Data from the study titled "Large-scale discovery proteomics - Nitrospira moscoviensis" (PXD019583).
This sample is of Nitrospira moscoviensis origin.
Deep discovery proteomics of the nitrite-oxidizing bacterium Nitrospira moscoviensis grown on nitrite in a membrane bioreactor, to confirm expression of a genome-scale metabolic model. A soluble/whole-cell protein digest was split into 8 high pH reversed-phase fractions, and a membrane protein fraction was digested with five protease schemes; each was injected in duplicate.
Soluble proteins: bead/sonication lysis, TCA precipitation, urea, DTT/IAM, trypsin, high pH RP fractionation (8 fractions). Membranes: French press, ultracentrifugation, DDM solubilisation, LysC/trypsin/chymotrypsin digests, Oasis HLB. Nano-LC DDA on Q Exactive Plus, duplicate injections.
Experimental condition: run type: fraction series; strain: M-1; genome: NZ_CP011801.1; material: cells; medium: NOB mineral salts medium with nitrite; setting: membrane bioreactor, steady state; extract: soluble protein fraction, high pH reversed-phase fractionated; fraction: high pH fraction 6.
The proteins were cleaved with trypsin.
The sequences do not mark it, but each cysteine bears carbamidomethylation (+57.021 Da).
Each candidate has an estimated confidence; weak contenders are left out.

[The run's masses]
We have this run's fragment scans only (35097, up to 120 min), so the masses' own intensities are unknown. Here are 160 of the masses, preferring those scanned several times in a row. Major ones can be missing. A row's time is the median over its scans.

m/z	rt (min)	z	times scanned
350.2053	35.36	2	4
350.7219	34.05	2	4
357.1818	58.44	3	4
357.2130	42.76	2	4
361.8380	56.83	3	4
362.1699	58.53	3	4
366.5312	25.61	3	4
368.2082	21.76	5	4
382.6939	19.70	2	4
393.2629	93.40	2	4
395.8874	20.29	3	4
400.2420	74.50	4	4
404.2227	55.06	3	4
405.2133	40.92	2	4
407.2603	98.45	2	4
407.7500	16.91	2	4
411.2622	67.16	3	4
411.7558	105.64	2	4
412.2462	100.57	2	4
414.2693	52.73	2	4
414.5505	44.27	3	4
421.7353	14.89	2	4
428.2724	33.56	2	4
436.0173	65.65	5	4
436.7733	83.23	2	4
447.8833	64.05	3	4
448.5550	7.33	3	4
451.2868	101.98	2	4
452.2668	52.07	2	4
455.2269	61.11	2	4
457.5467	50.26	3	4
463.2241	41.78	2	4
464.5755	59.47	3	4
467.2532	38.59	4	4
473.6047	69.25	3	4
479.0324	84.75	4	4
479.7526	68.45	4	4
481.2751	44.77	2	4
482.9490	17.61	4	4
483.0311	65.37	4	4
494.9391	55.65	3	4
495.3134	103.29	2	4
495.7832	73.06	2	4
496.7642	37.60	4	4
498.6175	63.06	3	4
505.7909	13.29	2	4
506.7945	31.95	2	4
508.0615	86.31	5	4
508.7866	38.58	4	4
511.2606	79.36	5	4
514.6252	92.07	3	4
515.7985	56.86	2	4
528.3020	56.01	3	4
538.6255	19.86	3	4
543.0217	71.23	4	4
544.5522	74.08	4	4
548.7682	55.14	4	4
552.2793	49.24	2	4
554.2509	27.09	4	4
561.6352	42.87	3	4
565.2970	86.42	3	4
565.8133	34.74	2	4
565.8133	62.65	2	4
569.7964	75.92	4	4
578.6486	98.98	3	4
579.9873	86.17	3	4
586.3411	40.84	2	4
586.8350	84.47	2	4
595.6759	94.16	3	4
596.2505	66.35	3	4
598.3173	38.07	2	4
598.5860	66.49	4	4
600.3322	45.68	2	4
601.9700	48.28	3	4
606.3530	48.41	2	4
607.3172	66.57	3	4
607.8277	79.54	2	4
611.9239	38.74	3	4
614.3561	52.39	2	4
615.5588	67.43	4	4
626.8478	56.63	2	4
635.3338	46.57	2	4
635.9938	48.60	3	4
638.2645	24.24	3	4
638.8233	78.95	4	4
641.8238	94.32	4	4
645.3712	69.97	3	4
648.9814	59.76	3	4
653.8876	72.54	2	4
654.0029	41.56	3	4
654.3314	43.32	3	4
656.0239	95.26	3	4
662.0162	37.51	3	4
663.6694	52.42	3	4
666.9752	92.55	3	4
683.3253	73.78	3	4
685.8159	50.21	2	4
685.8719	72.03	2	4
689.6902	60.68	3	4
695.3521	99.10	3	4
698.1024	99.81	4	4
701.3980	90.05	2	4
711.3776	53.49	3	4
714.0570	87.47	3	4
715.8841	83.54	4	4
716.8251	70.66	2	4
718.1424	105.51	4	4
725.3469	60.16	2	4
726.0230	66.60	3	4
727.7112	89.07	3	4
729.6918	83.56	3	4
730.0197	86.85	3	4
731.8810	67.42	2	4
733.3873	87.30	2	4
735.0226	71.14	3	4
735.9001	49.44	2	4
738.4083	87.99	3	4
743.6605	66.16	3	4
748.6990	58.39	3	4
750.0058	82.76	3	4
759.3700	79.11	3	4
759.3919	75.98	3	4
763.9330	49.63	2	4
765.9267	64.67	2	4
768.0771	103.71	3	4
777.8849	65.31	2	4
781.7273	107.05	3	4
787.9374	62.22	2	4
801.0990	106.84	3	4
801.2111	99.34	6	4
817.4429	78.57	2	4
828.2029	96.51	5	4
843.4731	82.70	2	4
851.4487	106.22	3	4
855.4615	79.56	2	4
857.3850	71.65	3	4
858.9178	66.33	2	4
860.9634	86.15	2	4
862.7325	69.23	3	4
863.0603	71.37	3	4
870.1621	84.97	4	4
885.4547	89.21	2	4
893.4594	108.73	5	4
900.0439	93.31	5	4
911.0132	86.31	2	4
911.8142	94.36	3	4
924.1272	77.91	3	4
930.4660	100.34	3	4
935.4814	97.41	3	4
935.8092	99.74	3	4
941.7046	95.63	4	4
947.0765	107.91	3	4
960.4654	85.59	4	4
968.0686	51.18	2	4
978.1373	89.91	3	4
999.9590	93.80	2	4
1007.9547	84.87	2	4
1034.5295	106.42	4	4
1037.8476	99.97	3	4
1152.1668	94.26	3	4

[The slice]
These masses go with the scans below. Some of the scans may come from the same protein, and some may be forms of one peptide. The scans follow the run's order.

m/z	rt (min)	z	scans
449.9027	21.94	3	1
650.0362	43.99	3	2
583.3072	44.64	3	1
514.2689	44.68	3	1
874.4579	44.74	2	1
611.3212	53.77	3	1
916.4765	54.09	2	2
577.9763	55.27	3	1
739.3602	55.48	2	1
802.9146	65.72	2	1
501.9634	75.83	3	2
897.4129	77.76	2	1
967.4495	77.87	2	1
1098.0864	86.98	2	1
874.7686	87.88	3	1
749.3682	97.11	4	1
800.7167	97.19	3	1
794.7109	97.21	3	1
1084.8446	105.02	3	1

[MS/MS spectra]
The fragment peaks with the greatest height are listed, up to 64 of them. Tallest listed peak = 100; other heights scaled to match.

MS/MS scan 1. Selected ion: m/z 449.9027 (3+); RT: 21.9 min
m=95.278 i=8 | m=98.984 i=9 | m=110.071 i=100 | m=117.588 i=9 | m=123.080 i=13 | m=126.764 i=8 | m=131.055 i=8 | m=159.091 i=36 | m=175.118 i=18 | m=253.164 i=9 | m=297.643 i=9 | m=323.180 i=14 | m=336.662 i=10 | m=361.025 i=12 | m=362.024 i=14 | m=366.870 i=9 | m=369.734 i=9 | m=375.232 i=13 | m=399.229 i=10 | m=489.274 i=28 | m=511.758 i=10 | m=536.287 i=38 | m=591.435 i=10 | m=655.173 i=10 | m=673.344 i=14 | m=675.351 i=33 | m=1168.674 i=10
First choice: LREHHWNISR
Certainty: confident, 99%
Lower-ranked matches: -
Source protein: Nitrogen assimilation regulatory protein NtrX (ntrX, A0A0K2G9K9)
Fragment ions:
  110.071 imm. H
  159.091 imm. W
  175.118 y1
  253.164 b2-17
  375.232 y3
  399.229 b3
  489.274 y4
  536.287 b4
  673.344 b5
  675.351 y5

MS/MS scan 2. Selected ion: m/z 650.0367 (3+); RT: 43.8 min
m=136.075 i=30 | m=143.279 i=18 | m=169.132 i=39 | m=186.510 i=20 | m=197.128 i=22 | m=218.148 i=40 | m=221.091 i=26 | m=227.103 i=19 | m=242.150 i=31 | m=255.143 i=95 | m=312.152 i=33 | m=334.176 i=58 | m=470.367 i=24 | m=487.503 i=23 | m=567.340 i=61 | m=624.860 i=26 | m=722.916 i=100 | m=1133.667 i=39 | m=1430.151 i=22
First choice: YGLAVPVDPSRPPGKPVAK
Certainty: fairly confident, 90%
Lower-ranked matches: -
Source protein: Putative Extracellular ligand-binding receptor (NITMOv2_3703, A0A0K2GGK7)
Fragment ions:
  136.075 imm. Y
  169.132 int. VP-28
  197.128 int. VP
  218.148 y2
  221.091 b2
  242.150 int. GLA
  312.152 int. PVD
  334.176 b3
  567.340 y11^2
  624.860 y12^2
  722.916 y14^2
  1133.667 y11

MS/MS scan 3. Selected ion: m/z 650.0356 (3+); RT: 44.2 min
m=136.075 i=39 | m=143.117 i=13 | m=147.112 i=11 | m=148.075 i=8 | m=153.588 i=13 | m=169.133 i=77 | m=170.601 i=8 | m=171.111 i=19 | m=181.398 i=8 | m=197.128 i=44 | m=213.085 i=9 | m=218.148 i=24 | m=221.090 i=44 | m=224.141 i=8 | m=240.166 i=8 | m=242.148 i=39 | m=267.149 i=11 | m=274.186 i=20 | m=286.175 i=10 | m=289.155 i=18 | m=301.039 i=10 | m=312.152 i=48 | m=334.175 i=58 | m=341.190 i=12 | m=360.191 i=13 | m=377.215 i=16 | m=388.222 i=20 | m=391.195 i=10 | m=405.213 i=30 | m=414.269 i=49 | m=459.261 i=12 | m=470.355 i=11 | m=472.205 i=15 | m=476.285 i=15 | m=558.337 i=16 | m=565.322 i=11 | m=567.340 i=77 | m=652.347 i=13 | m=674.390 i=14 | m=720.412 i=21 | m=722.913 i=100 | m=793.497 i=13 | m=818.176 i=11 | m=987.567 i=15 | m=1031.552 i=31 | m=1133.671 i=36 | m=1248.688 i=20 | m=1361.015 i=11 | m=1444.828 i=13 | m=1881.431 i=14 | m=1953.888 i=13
The same precursor as scan 2 and at about the same time. Recurring here: scan 2's b2, b3, y2, y11, y11^2 and y14^2.
First choice: YGLAVPVDPSRPPGKPVAK
Certainty: confident, 99%
Lower-ranked matches: -
Source protein: Putative Extracellular ligand-binding receptor (NITMOv2_3703, A0A0K2GGK7)
Fragment ions:
  136.075 imm. Y
  143.117 int. GL-28
  147.112 y1
  169.133 int. VP-28
  171.111 int. GL
  197.128 int. VP
  213.085 int. DP
  218.148 y2
  221.090 b2
  242.148 int. GLA
  312.152 int. PVD
  334.175 b3
  341.190 int. PSR
  377.215 a4
  405.213 b4
  414.269 y4
  558.337 y11-18^2
  567.340 y11^2
  674.390 y13^2
  722.913 y14^2
  793.497 y8
  1133.671 y11
  1248.688 y12
  1444.828 y14

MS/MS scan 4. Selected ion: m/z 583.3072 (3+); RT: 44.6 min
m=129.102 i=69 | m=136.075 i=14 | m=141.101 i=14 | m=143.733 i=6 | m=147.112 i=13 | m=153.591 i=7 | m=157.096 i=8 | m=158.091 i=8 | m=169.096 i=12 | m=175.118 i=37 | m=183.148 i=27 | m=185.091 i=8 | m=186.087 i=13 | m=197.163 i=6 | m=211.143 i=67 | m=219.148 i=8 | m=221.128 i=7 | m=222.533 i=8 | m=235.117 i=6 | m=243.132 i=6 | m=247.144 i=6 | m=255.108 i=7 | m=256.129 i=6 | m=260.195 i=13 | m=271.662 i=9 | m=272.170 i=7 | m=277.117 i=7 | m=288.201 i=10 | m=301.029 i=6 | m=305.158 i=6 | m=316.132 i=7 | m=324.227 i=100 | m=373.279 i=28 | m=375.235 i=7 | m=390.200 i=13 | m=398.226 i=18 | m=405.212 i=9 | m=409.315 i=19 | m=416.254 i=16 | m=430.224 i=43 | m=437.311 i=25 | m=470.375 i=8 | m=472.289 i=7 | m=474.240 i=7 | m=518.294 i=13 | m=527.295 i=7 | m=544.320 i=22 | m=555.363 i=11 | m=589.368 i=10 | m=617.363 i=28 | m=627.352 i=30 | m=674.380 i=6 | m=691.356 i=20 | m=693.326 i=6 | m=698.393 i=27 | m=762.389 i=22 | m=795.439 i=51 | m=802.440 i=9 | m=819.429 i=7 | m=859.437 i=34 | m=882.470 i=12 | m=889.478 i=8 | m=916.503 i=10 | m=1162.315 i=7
First choice: KFELVGQSPAM[Oxidation]QQLR
Certainty: confident, 99%
Lower-ranked matches: -
Source protein: Nitrogen assimilation regulatory protein NtrX (ntrX, A0A0K2G9K9)
Fragment ions:
  158.091 y1-17
  175.118 y1
  256.129 int. SPA
  288.201 y2
  316.132 int. PAM[Oxidation]
  390.200 int. FEL
  398.226 y7-64^2
  405.212 b3
  416.254 y3
  430.224 y7^2
  518.294 b4
  527.295 y4-17
  544.320 y4
  589.368 a5
  617.363 b5
  627.352 y5-64
  674.380 b6
  691.356 y5
  698.393 y6-64
  762.389 y6
  795.439 y7-64
  802.440 b7
  859.437 y7
  882.470 y8-64
  889.478 b8

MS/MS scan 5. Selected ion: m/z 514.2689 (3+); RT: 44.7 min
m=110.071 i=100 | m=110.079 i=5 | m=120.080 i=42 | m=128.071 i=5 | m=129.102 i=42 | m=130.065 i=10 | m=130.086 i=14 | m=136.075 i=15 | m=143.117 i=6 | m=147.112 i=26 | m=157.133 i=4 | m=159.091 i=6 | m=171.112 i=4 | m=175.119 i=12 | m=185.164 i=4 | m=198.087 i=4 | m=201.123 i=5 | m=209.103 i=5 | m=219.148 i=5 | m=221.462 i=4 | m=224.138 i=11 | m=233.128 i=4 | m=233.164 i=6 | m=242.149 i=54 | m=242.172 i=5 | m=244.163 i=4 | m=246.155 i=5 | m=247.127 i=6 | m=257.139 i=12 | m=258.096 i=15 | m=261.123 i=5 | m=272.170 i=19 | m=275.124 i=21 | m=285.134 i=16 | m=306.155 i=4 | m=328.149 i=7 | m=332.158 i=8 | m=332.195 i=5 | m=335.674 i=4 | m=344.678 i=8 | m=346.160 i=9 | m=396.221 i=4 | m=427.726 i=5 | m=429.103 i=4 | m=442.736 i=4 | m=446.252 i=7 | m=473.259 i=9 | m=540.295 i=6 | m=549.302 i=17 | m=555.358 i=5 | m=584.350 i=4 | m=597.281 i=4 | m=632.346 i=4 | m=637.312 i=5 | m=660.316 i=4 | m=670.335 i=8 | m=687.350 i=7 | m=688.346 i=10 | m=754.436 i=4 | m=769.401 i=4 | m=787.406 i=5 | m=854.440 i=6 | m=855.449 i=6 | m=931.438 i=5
First choice: HFLAAFPAHPYAAK
Certainty: fairly confident, 90%
Lower-ranked matches: -
Source protein: Putative Extracellular ligand-binding receptor (NITMOv2_3703, A0A0K2GGK7)
Fragment ions:
  110.071 imm. H
  120.080 imm. F
  129.102 y1-18
  130.086 y1-17
  136.075 imm. Y
  147.112 y1
  201.123 y2-17
  209.103 int. AH
  233.128 int. PY-28
  257.139 a2
  261.123 int. PY
  285.134 b2
  306.155 int. PAH
  332.158 int. PYA
  332.195 int. FLA
  427.726 y8^2
  540.295 b5
  549.302 y5
  687.350 b6
  854.440 y8
  855.449 b8

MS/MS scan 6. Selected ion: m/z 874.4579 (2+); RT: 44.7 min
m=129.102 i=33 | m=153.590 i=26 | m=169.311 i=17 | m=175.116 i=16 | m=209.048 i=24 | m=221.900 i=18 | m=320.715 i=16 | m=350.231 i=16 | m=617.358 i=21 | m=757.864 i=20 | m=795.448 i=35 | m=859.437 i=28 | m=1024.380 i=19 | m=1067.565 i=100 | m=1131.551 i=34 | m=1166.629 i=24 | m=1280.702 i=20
Same neutral mass as scan 4, at another charge and at about the same time. Shared peaks include scan 4's b5, y1 and y7.
First choice: KFELVGQSPAM[Oxidation]QQLR
Certainty: tentative, 60%
Lower-ranked matches: -
Source protein: Nitrogen assimilation regulatory protein NtrX (ntrX, A0A0K2G9K9), if the peptide is right
Fragment ions:
  175.116 y1
  617.358 b5
  795.448 y7-64
  859.437 y7
  1067.565 y10-64
  1131.551 y10
  1166.629 y11-64

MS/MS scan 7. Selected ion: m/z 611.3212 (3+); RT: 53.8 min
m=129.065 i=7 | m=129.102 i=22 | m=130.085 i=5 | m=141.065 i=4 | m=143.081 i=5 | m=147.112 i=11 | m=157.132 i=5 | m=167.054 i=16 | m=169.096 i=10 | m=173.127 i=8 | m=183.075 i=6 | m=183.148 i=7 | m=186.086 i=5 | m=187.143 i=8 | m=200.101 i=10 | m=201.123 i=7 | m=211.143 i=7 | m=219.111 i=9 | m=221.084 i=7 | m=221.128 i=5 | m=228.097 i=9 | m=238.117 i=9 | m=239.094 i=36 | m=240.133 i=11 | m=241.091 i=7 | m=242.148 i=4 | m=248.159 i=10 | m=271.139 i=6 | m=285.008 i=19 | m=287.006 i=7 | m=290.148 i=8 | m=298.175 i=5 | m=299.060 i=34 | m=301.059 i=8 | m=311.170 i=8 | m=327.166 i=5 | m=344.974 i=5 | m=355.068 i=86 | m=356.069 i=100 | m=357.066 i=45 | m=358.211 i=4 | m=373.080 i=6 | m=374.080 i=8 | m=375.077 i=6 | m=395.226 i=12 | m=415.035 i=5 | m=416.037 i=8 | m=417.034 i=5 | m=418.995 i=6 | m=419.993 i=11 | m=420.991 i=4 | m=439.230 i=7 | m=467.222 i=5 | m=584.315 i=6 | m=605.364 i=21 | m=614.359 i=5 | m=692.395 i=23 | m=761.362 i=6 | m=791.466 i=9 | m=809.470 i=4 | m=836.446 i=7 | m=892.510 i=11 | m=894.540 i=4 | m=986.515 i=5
First choice: ASSPAAAQAGQTVSPLFTK
Certainty: fairly confident, 90%
Lower-ranked matches: -
Source protein: Nitrogen assimilation regulatory protein NtrX (ntrX, A0A0K2G9K9)
Fragment ions:
  129.102 y1-18
  130.085 y1-17
  141.065 b2-18
  147.112 y1
  228.097 b3-18
  248.159 y2
  395.226 y3
  467.222 b6-18
  605.364 y5
  692.395 y6
  791.466 y7
  892.510 y8

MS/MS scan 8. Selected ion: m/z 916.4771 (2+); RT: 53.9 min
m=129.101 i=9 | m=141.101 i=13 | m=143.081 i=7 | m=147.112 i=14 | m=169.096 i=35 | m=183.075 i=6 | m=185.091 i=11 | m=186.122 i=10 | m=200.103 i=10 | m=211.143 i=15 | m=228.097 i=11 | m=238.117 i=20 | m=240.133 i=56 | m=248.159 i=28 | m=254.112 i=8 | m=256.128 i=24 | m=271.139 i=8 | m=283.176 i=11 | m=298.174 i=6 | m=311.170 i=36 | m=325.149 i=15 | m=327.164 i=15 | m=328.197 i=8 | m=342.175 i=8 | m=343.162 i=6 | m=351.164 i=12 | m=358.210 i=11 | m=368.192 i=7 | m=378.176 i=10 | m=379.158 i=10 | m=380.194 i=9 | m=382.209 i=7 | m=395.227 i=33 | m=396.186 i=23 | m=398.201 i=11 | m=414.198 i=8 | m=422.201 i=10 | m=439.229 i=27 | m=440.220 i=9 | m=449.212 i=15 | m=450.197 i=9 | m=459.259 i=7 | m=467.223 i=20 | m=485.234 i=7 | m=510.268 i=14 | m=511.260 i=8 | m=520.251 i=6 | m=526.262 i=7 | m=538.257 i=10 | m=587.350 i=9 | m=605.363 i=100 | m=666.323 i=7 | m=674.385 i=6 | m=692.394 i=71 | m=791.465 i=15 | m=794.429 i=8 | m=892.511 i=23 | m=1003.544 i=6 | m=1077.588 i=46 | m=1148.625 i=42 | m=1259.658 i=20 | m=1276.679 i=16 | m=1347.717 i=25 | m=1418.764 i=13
The same neutral mass as scan 7, in a different charge state and at about the same time. The peaks in common include that scan's y1, y2, y3, y5, y6, y7 and y8.
First choice: ASSPAAAQAGQTVSPLFTK
Certainty: confident, 98%
Lower-ranked matches: -
Source protein: Nitrogen assimilation regulatory protein NtrX (ntrX, A0A0K2G9K9)
Fragment ions:
  129.101 y1-18
  141.101 int. PA-28
  143.081 int. AA
  147.112 y1
  169.096 int. PA
  185.091 int. SP
  200.103 int. AQ
  211.143 int. PL
  228.097 b3-18
  238.117 int. SPA-18
  240.133 int. PAA
  248.159 y2
  256.128 int. SPA
  271.139 int. AAQ
  298.174 int. SPL
  311.170 int. PAAA
  325.149 b4-18
  327.164 int. SPAA
  342.175 int. AAAQ
  343.162 b4
  358.210 int. PLF
  395.227 y3
  396.186 b5-18
  414.198 b5
  439.229 int. PAAAQ
  459.259 int. PLFT
  467.223 b6-18
  485.234 b6
  510.268 int. PAAAQA
  538.257 b7-18
  587.350 y5-18
  605.363 y5
  666.323 b8-18
  674.385 y6-18
  692.394 y6
  791.465 y7
  892.511 y8
  1003.544 y9-17
  1077.588 y10
  1148.625 y11
  1259.658 y12-17
  1276.679 y12
  1347.717 y13
  1418.764 y14

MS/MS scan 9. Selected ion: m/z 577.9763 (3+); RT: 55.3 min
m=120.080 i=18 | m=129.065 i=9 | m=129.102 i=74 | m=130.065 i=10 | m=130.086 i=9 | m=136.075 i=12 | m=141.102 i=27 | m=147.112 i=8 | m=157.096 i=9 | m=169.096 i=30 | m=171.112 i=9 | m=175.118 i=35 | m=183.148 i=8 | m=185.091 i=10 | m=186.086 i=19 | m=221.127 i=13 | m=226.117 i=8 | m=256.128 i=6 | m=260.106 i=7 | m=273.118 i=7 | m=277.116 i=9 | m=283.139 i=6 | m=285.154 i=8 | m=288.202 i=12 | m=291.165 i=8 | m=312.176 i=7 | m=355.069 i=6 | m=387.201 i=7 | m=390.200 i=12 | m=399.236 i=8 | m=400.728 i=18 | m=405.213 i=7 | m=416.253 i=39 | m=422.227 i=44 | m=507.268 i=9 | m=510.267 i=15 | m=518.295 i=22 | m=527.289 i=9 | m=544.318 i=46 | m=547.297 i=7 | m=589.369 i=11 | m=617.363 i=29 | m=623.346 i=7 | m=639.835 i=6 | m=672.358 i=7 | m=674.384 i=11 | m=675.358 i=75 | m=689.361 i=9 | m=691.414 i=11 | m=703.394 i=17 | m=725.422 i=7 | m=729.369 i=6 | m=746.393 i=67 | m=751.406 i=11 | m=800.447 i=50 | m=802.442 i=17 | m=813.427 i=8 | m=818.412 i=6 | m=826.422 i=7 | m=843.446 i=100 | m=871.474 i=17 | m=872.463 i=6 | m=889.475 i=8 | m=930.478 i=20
Compared with scan 4, the neutral mass is about 15.99 Da lighter. Shared peaks include scan 4's b4, b5, b6, b7, b8, y1, y2 and y4. Shifted by that mass, divided by the ion's charge: scan 4's y5 to 675.358, y6 to 746.393, y7 to 843.446, y7^2 to 422.227.
First choice: KFELVGQSPAMQQLR
Certainty: confident, 99%
Lower-ranked matches: -
Source protein: Nitrogen assimilation regulatory protein NtrX (ntrX, A0A0K2G9K9)
Fragment ions:
  120.080 imm. F
  129.102 int. VG-28
  141.102 int. PA-28
  157.096 int. VG
  169.096 int. PA
  175.118 y1
  185.091 int. SP
  186.086 int. GQ
  256.128 int. SPA
  260.106 int. MQ
  273.118 int. GQS
  277.116 int. FE
  285.154 int. VGQ
  288.202 y2
  387.201 b3-18
  390.200 int. FEL
  399.236 y3-17
  405.213 b3
  422.227 y7^2
  518.295 b4
  527.289 y4-17
  544.318 y4
  589.369 a5
  617.363 b5
  674.384 b6
  675.358 y5
  729.369 y6-17
  746.393 y6
  802.442 b7
  826.422 y7-17
  843.446 y7
  889.475 b8
  930.478 y8

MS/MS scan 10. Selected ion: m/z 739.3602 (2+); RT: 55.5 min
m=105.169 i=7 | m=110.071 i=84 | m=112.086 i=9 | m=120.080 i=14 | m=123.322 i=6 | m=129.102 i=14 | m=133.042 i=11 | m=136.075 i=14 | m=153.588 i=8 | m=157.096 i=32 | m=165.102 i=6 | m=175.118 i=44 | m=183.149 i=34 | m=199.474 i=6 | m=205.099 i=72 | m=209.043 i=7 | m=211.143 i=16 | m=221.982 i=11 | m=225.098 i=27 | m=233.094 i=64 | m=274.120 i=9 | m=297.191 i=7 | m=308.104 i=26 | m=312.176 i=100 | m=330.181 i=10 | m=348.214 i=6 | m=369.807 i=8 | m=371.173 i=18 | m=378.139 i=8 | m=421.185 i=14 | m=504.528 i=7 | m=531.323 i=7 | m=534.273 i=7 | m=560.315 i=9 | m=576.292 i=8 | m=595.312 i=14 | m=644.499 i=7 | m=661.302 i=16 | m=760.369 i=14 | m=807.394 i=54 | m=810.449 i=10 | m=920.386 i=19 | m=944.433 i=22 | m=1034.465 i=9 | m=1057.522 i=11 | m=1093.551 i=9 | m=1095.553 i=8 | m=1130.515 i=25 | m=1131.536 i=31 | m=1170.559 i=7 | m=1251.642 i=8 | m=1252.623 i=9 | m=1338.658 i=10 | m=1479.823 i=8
First choice: FCILHPDTVYGR
Certainty: confident, 99%
Lower-ranked matches: -
Source protein: Putative Extracellular ligand-binding receptor (NITMOv2_3703, A0A0K2GGK7)
Fragment ions:
  110.071 imm. H
  112.086 imm. R-17
  120.080 imm. F
  133.042 imm. C(cam)
  136.075 imm. Y
  175.118 y1
  308.104 b2
  421.185 b3
  534.273 b4
  595.312 y5
  807.394 y7
  1057.522 y9

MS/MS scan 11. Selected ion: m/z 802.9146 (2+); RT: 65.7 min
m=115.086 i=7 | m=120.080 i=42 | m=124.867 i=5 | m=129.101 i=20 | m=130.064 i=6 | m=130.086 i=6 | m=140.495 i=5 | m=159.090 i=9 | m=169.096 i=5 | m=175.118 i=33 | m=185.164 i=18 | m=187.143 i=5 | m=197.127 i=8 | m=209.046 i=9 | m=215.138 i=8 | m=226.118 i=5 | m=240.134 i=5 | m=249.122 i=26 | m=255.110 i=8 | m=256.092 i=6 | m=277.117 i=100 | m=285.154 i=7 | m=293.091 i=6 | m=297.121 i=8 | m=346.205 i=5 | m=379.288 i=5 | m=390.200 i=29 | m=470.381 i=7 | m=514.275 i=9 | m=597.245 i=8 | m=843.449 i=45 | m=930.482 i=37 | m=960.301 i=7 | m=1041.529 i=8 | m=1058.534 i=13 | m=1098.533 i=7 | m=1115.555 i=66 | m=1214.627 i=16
First choice: FELVGQSPAMQQLR isolated at M+1
Certainty: confident, 99%
Lower-ranked matches: -
Source protein: Nitrogen assimilation regulatory protein NtrX (ntrX, A0A0K2G9K9)
Fragment ions:
  120.080 imm. F
  169.096 int. PA
  175.118 y1
  249.122 a2
  277.117 b2
  285.154 int. VGQ
  390.200 b3
  843.449 y7
  930.482 y8
  1058.534 y9
  1098.533 y10-17
  1115.555 y10
  1214.627 y11

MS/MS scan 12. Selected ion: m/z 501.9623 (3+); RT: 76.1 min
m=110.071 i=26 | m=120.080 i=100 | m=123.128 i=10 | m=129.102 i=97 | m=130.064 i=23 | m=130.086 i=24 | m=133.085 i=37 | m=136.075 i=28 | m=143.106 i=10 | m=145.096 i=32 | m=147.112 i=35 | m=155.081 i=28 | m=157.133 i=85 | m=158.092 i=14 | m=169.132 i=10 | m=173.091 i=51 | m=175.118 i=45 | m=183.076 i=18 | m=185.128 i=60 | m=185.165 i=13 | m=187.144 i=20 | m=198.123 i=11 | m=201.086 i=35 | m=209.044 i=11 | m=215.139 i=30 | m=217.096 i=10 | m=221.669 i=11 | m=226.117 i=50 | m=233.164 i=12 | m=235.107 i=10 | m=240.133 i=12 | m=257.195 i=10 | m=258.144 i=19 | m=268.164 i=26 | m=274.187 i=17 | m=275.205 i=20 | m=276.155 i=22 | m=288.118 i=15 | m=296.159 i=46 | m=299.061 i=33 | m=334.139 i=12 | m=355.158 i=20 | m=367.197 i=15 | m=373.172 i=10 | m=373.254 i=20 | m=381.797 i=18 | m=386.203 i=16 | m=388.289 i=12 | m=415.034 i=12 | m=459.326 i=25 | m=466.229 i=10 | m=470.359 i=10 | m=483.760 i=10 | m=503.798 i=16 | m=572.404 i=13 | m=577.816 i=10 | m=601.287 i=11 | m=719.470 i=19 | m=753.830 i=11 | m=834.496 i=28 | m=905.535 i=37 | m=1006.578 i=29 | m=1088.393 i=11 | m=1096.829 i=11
First choice: EALALTADFLALKK
Certainty: confident, 99%
Lower-ranked matches: -
Source protein: Putative Extracellular ligand-binding receptor (NITMOv2_3703, A0A0K2GGK7)
Fragment ions:
  120.080 imm. F
  129.102 y1-18
  130.086 y1-17
  147.112 y1
  173.091 a2
  183.076 b2-18
  201.086 b2
  257.195 y2-18
  275.205 y2
  288.118 int. TAD
  296.159 b3-18
  334.139 int. ADF
  367.197 b4-18
  388.289 y3
  459.326 y4
  503.798 y9^2
  572.404 y5
  719.470 y6
  834.496 y7
  905.535 y8
  1006.578 y9

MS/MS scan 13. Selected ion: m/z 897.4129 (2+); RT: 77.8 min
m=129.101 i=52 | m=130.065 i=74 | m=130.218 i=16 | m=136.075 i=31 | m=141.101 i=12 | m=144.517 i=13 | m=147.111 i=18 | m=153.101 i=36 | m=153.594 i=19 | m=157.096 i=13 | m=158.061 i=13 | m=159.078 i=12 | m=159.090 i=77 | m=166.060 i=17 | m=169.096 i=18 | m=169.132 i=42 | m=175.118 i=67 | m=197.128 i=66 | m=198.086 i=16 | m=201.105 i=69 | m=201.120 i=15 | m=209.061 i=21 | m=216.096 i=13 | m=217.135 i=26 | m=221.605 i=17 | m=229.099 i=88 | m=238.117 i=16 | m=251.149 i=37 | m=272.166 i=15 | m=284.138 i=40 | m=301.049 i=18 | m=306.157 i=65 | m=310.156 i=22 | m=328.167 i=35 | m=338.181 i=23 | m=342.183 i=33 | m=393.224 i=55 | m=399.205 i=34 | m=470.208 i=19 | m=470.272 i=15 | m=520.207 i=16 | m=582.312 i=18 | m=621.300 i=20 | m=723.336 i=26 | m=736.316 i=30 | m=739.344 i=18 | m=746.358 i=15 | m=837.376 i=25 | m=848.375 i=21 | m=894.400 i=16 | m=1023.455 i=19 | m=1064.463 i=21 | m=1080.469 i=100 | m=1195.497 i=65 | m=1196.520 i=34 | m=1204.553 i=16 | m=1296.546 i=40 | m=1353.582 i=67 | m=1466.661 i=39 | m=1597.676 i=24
First choice: VPMLGTN[Deamidated]GWNSQDFAR
Certainty: confident, 99%
Lower-ranked matches: -
Source protein: Putative Extracellular ligand-binding receptor (NITMOv2_3703, A0A0K2GGK7)
Fragment ions:
  159.090 imm. W
  169.132 a2
  175.118 y1
  197.128 b2
  198.086 int. SQ-18
  201.105 int. PM-28
  216.096 int. SQ
  229.099 int. PM
  310.156 b3-18
  328.167 b3
  342.183 int. PML
  393.224 y3
  399.205 int. PMLG
  723.336 y6
  837.376 y7
  1023.455 y8
  1080.469 y9
  1195.497 y10
  1296.546 y11
  1353.582 y12
  1466.661 y13
  1597.676 y14

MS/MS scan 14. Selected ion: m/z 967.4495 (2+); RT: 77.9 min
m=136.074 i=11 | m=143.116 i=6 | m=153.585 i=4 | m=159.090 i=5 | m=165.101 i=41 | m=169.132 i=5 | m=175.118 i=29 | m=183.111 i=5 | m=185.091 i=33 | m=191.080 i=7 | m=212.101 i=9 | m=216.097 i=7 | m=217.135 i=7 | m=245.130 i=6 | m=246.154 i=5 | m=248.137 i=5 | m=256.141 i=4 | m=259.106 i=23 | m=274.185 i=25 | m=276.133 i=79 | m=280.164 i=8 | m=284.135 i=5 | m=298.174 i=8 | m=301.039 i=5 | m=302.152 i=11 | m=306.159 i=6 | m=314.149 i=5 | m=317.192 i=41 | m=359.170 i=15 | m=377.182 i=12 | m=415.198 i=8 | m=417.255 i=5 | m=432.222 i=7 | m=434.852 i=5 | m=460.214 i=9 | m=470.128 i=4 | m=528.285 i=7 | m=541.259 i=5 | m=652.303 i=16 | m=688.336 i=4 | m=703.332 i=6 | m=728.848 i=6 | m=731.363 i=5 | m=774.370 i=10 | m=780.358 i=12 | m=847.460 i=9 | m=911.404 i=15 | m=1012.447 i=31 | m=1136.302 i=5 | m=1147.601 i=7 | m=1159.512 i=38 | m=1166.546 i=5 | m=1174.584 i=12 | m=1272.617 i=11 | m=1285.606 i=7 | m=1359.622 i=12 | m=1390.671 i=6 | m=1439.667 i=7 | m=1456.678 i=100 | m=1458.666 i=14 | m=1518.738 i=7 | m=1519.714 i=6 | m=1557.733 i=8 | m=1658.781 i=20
First choice: FQTTPSLFTMQGYDAAR
Certainty: fairly confident, 90%
Lower-ranked matches: -
Source protein: Putative Extracellular ligand-binding receptor (NITMOv2_3703, A0A0K2GGK7)
Fragment ions:
  136.074 imm. Y
  175.118 y1
  185.091 int. PS
  246.154 y2
  248.137 a2
  259.106 b2-17
  276.133 b2
  280.164 int. PSL-18
  298.174 int. PSL
  317.192 y3
  359.170 b3-18
  377.182 b3
  415.198 y4-17
  432.222 y4
  460.214 b4-18
  652.303 y6
  728.848 y13^2
  780.358 y7
  911.404 y8
  1012.447 y9
  1159.512 y10
  1272.617 y11
  1359.622 y12
  1439.667 y13-17
  1456.678 y13
  1557.733 y14
  1658.781 y15

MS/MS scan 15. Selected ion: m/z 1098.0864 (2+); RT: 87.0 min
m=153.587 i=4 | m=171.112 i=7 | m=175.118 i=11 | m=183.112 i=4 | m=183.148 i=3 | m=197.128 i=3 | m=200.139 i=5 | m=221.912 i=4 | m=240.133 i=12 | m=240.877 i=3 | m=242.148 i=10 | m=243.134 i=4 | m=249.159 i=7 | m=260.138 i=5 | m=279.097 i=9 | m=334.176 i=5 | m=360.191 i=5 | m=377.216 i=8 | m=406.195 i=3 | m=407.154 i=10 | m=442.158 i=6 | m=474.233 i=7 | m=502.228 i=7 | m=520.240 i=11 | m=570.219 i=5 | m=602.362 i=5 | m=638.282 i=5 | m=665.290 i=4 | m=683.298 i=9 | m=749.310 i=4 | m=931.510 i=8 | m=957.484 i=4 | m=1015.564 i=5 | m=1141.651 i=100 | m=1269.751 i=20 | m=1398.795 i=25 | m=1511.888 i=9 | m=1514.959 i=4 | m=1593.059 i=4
First choice: LGAYDYIEKPLSLENVTLR isolated at M+1
Certainty: confident, 99%
Lower-ranked matches: -
Source protein: Nitrogen assimilation regulatory protein NtrX (ntrX, A0A0K2G9K9)
Fragment ions:
  171.112 b2
  175.118 y1
  242.148 b3
  243.134 int. IE
  279.097 int. YD
  406.195 int. YIE
  407.154 int. GAYD
  442.158 int. YDY
  502.228 b5-18
  520.240 b5
  602.362 y5
  665.290 b6-18
  683.298 b6
  931.510 y8
  1141.651 y10
  1269.751 y11
  1398.795 y12
  1511.888 y13

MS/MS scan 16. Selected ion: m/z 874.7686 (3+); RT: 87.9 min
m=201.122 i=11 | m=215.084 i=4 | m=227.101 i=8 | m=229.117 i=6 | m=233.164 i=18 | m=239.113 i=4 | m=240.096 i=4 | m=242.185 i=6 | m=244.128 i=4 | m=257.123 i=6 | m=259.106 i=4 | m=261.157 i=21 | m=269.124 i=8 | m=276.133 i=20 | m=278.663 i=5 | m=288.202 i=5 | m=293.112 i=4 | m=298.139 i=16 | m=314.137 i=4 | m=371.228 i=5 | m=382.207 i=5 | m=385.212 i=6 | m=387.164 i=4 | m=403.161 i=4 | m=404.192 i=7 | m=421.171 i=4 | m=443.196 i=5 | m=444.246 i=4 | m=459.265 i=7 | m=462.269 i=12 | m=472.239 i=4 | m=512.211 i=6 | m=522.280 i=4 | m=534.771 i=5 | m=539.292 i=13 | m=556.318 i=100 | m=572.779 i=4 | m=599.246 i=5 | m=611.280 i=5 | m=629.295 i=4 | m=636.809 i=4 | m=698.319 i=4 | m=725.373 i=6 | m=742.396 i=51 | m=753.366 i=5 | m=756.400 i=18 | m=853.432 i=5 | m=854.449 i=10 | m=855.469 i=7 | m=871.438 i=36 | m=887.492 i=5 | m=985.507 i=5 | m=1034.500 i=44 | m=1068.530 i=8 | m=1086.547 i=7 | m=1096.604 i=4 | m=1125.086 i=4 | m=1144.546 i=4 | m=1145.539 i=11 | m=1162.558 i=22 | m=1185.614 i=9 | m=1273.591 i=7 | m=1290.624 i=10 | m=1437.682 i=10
First choice: IKEVSPEAMTVFQQYEWPGNIR
Certainty: confident, 99%
Lower-ranked matches: -
Source protein: Nitrogen assimilation regulatory protein NtrX (ntrX, A0A0K2G9K9)
Fragment ions:
  201.122 int. TV
  227.101 int. PE
  229.117 int. EV
  242.185 b2
  257.123 int. QQ
  269.124 int. PGN
  276.133 int. FQ
  278.663 y5^2
  288.202 y2
  293.112 int. YE
  298.139 int. PEA
  371.228 b3
  382.207 int. PGNI
  403.161 int. QYE-18
  404.192 int. FQQ
  421.171 int. QYE
  444.246 int. KEVS
  459.265 y4
  534.771 b10-18^2
  539.292 y5-17
  556.318 y5
  572.779 y9-18^2
  629.295 int. PEAMTV
  636.809 y10-18^2
  725.373 y6-17
  742.396 y6
  853.432 y7-18
  871.438 y7
  985.507 b9
  1034.500 y8
  1068.530 b10-18
  1086.547 b10
  1144.546 y9-18
  1145.539 y9-17
  1162.558 y9
  1185.614 b11
  1273.591 y10-17
  1290.624 y10
  1437.682 y11

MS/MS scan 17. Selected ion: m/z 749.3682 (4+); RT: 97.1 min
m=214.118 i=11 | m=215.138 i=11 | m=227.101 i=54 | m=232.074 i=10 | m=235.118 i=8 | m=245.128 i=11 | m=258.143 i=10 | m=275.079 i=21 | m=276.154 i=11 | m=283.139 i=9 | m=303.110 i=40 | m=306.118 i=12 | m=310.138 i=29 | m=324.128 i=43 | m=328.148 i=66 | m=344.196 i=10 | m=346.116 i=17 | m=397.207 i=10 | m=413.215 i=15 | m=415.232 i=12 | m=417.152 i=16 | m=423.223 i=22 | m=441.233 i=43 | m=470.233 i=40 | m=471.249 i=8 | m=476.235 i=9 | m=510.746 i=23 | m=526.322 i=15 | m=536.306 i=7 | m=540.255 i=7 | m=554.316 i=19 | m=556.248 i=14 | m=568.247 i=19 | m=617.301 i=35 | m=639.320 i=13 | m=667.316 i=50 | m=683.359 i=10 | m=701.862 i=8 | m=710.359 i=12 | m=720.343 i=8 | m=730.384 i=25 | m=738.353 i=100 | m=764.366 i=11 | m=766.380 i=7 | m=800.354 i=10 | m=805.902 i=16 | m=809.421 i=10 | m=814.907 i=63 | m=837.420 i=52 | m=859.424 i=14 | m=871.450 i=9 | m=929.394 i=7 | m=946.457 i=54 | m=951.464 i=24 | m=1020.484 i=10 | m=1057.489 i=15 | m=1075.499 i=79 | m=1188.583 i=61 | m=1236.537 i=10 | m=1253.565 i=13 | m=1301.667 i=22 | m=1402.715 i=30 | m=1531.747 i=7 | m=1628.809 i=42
First choice: ADHPFVAVNCAAIPETLIESELFGHEK
Certainty: confident, 99%
Lower-ranked matches: -
Source protein: Nitrogen assimilation regulatory protein NtrX (ntrX, A0A0K2G9K9)
Fragment ions:
  214.118 int. VN
  215.138 int. TL
  227.101 int. PE
  232.074 int. CA
  235.118 int. HP
  245.128 int. PF
  258.143 y2-18
  275.079 int. NC
  276.154 y2
  303.110 int. CAA
  306.118 b3-18
  310.138 int. PET-18
  324.128 b3
  328.148 int. PET
  344.196 int. PFV
  346.116 int. NCA
  413.215 y3
  415.232 int. PFVA
  417.152 int. NCAA
  441.233 int. IPET
  470.233 y4
  476.235 b9^2
  540.255 a5
  554.316 int. PETLI
  556.248 b10^2
  568.247 b5
  617.301 y5
  639.320 a6
  667.316 b6
  683.359 int. PETLIE
  701.862 y12^2
  710.359 a7
  720.343 b7-18
  730.384 y6
  738.353 b7
  766.380 y13^2
  805.902 y14-18^2
  809.421 a8
  814.907 y14^2
  837.420 b8
  859.424 y7
  871.450 y15^2
  946.457 y8
  951.464 b9
  1057.489 y9-18
  1075.499 y9
  1188.583 y10
  1236.537 b12-17
  1253.565 b12
  1301.667 y11
  1402.715 y12
  1531.747 y13
  1628.809 y14

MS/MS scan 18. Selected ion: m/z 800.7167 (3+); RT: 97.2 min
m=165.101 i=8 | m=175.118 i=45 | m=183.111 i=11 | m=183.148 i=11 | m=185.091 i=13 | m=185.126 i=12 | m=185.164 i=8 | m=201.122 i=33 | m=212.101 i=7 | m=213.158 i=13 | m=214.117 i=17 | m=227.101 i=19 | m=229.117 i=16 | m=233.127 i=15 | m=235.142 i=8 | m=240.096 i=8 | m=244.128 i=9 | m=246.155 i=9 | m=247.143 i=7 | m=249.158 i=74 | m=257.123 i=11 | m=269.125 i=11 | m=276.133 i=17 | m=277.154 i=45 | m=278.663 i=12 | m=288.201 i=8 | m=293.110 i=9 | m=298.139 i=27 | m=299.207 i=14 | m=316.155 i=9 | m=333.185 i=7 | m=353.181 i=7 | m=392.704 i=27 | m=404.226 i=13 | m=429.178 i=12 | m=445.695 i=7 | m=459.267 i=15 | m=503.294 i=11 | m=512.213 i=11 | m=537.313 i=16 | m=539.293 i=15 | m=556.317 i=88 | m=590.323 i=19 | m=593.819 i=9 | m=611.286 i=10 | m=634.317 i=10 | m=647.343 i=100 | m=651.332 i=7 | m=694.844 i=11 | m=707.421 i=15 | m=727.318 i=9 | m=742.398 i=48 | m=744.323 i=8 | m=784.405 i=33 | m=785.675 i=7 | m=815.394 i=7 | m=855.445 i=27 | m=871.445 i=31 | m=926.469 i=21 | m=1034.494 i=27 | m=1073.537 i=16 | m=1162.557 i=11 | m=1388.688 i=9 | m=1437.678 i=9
First choice: EVSPEAM[Oxidation]TVFQQYEWPGNIR isolated at M+3
Certainty: fairly confident, 90%
Lower-ranked matches: -
Source protein: Nitrogen assimilation regulatory protein NtrX (ntrX, A0A0K2G9K9)
Fragment ions:
  175.118 y1
  201.122 a2
  229.117 b2
  269.125 int. PGN
  278.663 y5^2
  288.201 y2
  298.139 b3-18
  316.155 b3
  459.267 y4
  539.293 y5-17
  556.317 y5
  742.398 y6
  871.445 y7
  1034.494 y8
  1162.557 y9
  1437.678 y11

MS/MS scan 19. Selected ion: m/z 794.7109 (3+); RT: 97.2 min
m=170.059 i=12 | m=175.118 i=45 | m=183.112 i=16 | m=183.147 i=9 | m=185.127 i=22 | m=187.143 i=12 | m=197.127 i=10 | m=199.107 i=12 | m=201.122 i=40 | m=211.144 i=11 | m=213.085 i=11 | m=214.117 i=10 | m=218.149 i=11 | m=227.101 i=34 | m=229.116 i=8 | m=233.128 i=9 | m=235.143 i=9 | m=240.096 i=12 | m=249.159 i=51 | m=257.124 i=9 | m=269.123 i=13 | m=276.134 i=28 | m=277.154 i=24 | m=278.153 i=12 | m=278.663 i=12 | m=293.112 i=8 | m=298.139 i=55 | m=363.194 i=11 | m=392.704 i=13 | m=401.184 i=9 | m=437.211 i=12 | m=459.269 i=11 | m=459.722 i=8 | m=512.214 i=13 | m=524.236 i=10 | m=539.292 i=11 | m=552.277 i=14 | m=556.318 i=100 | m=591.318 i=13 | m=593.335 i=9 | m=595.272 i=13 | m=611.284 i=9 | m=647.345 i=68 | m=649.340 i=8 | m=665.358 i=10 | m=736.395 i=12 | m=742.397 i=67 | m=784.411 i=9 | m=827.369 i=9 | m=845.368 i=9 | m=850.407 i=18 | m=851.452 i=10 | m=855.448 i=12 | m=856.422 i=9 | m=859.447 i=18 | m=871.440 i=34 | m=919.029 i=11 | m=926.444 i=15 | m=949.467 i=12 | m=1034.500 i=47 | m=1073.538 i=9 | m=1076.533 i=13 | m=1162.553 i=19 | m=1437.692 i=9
First choice: EVSPEAMTVFQQYEWPGNIR isolated at M+1
Certainty: confident, 99%
Lower-ranked matches: -
Source protein: Nitrogen assimilation regulatory protein NtrX (ntrX, A0A0K2G9K9)
Fragment ions:
  175.118 y1
  199.107 int. PE-28
  201.122 a2
  227.101 int. PE
  229.116 b2
  257.124 int. QQ
  269.123 int. PGN
  276.134 int. FQ
  278.663 y5^2
  293.112 int. YE
  298.139 b3-18
  363.194 y6-17^2
  459.269 y4
  524.236 b5-18
  539.292 y5-17
  556.318 y5
  595.272 b6-18
  742.397 y6
  845.368 b8
  871.440 y7
  1034.500 y8
  1162.553 y9
  1437.692 y11

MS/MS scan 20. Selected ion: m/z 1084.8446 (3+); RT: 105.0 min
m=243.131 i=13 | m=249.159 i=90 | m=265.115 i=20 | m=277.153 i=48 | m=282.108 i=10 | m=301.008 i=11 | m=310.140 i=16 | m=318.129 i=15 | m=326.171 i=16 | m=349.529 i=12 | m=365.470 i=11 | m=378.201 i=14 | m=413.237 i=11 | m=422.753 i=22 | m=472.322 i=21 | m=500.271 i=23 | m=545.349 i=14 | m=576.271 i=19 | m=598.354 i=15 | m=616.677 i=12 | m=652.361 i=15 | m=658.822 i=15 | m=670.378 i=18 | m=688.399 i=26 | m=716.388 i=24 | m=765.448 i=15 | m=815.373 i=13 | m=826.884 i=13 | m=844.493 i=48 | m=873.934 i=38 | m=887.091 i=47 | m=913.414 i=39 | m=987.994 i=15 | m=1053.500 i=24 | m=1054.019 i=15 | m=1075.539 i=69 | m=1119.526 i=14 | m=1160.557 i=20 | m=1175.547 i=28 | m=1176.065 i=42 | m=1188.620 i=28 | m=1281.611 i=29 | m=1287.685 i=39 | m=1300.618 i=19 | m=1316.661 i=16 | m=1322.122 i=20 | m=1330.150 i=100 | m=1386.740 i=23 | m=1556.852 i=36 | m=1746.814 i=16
First choice: LYTTDPPDLMMLDIWMPEMDGLETLRR
Certainty: fairly confident, 90%
Lower-ranked matches: -
Source protein: Nitrogen assimilation regulatory protein NtrX (ntrX, A0A0K2G9K9)
Fragment ions:
  249.159 a2
  277.153 b2
  310.140 int. DPP
  318.129 int. TTD
  326.171 int. PDL
  378.201 b3
  422.753 y7^2
  545.349 y4
  576.271 b5-18
  658.822 y11^2
  844.493 y7
  873.934 y14^2
  987.994 y16^2
  1053.500 y17^2
  1281.611 y21^2
  1316.661 y11
  1330.150 y22^2

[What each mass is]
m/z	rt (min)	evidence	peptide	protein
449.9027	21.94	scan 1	LREHHWNISR	ntrX
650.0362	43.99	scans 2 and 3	YGLAVPVDPSRPPGKPVAK	Putative Extracellular ligand-binding receptor (A0A0K2GGK7)
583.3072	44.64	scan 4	KFELVGQSPAM[Oxidation]QQLR	ntrX
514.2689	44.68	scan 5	HFLAAFPAHPYAAK	Putative Extracellular ligand-binding receptor (A0A0K2GGK7)
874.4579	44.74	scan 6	KFELVGQSPAM[Oxidation]QQLR (uncertain)	ntrX, if the peptide is right
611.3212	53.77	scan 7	ASSPAAAQAGQTVSPLFTK	ntrX
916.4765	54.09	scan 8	ASSPAAAQAGQTVSPLFTK	ntrX
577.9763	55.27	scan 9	KFELVGQSPAMQQLR	ntrX
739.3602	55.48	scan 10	FCILHPDTVYGR	Putative Extracellular ligand-binding receptor (A0A0K2GGK7)
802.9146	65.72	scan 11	FELVGQSPAMQQLR isolated at M+1	ntrX
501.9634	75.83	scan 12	EALALTADFLALKK	Putative Extracellular ligand-binding receptor (A0A0K2GGK7)
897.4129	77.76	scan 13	VPMLGTN[Deamidated]GWNSQDFAR	Putative Extracellular ligand-binding receptor (A0A0K2GGK7)
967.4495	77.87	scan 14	FQTTPSLFTMQGYDAAR	Putative Extracellular ligand-binding receptor (A0A0K2GGK7)
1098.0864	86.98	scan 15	LGAYDYIEKPLSLENVTLR isolated at M+1	ntrX
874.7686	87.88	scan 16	IKEVSPEAMTVFQQYEWPGNIR	ntrX
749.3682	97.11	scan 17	ADHPFVAVNCAAIPETLIESELFGHEK	ntrX
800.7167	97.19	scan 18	EVSPEAM[Oxidation]TVFQQYEWPGNIR isolated at M+3	ntrX
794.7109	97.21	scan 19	EVSPEAMTVFQQYEWPGNIR isolated at M+1	ntrX
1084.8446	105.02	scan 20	LYTTDPPDLMMLDIWMPEMDGLETLRR	ntrX

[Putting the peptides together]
- Scans 1, 4, 7, 8, 9, 11, 15, 16, 17, 18, 19 and 20: 9 peptides of Nitrogen assimilation regulatory protein NtrX (ntrX, A0A0K2G9K9). These scans cover residues 41-67, 95-113, 137-151, 188-214, 337-358, 389-407 and 428-437 of its 464 residues. Scan 6 may belong here too.
- Scans 2, 3, 5, 10, 12, 13 and 14: 6 peptides of Putative Extracellular ligand-binding receptor (NITMOv2_3703, A0A0K2GGK7). These scans cover residues 157-170, 250-263, 415-426, 471-489, 526-541 and 576-592 of its 651 residues.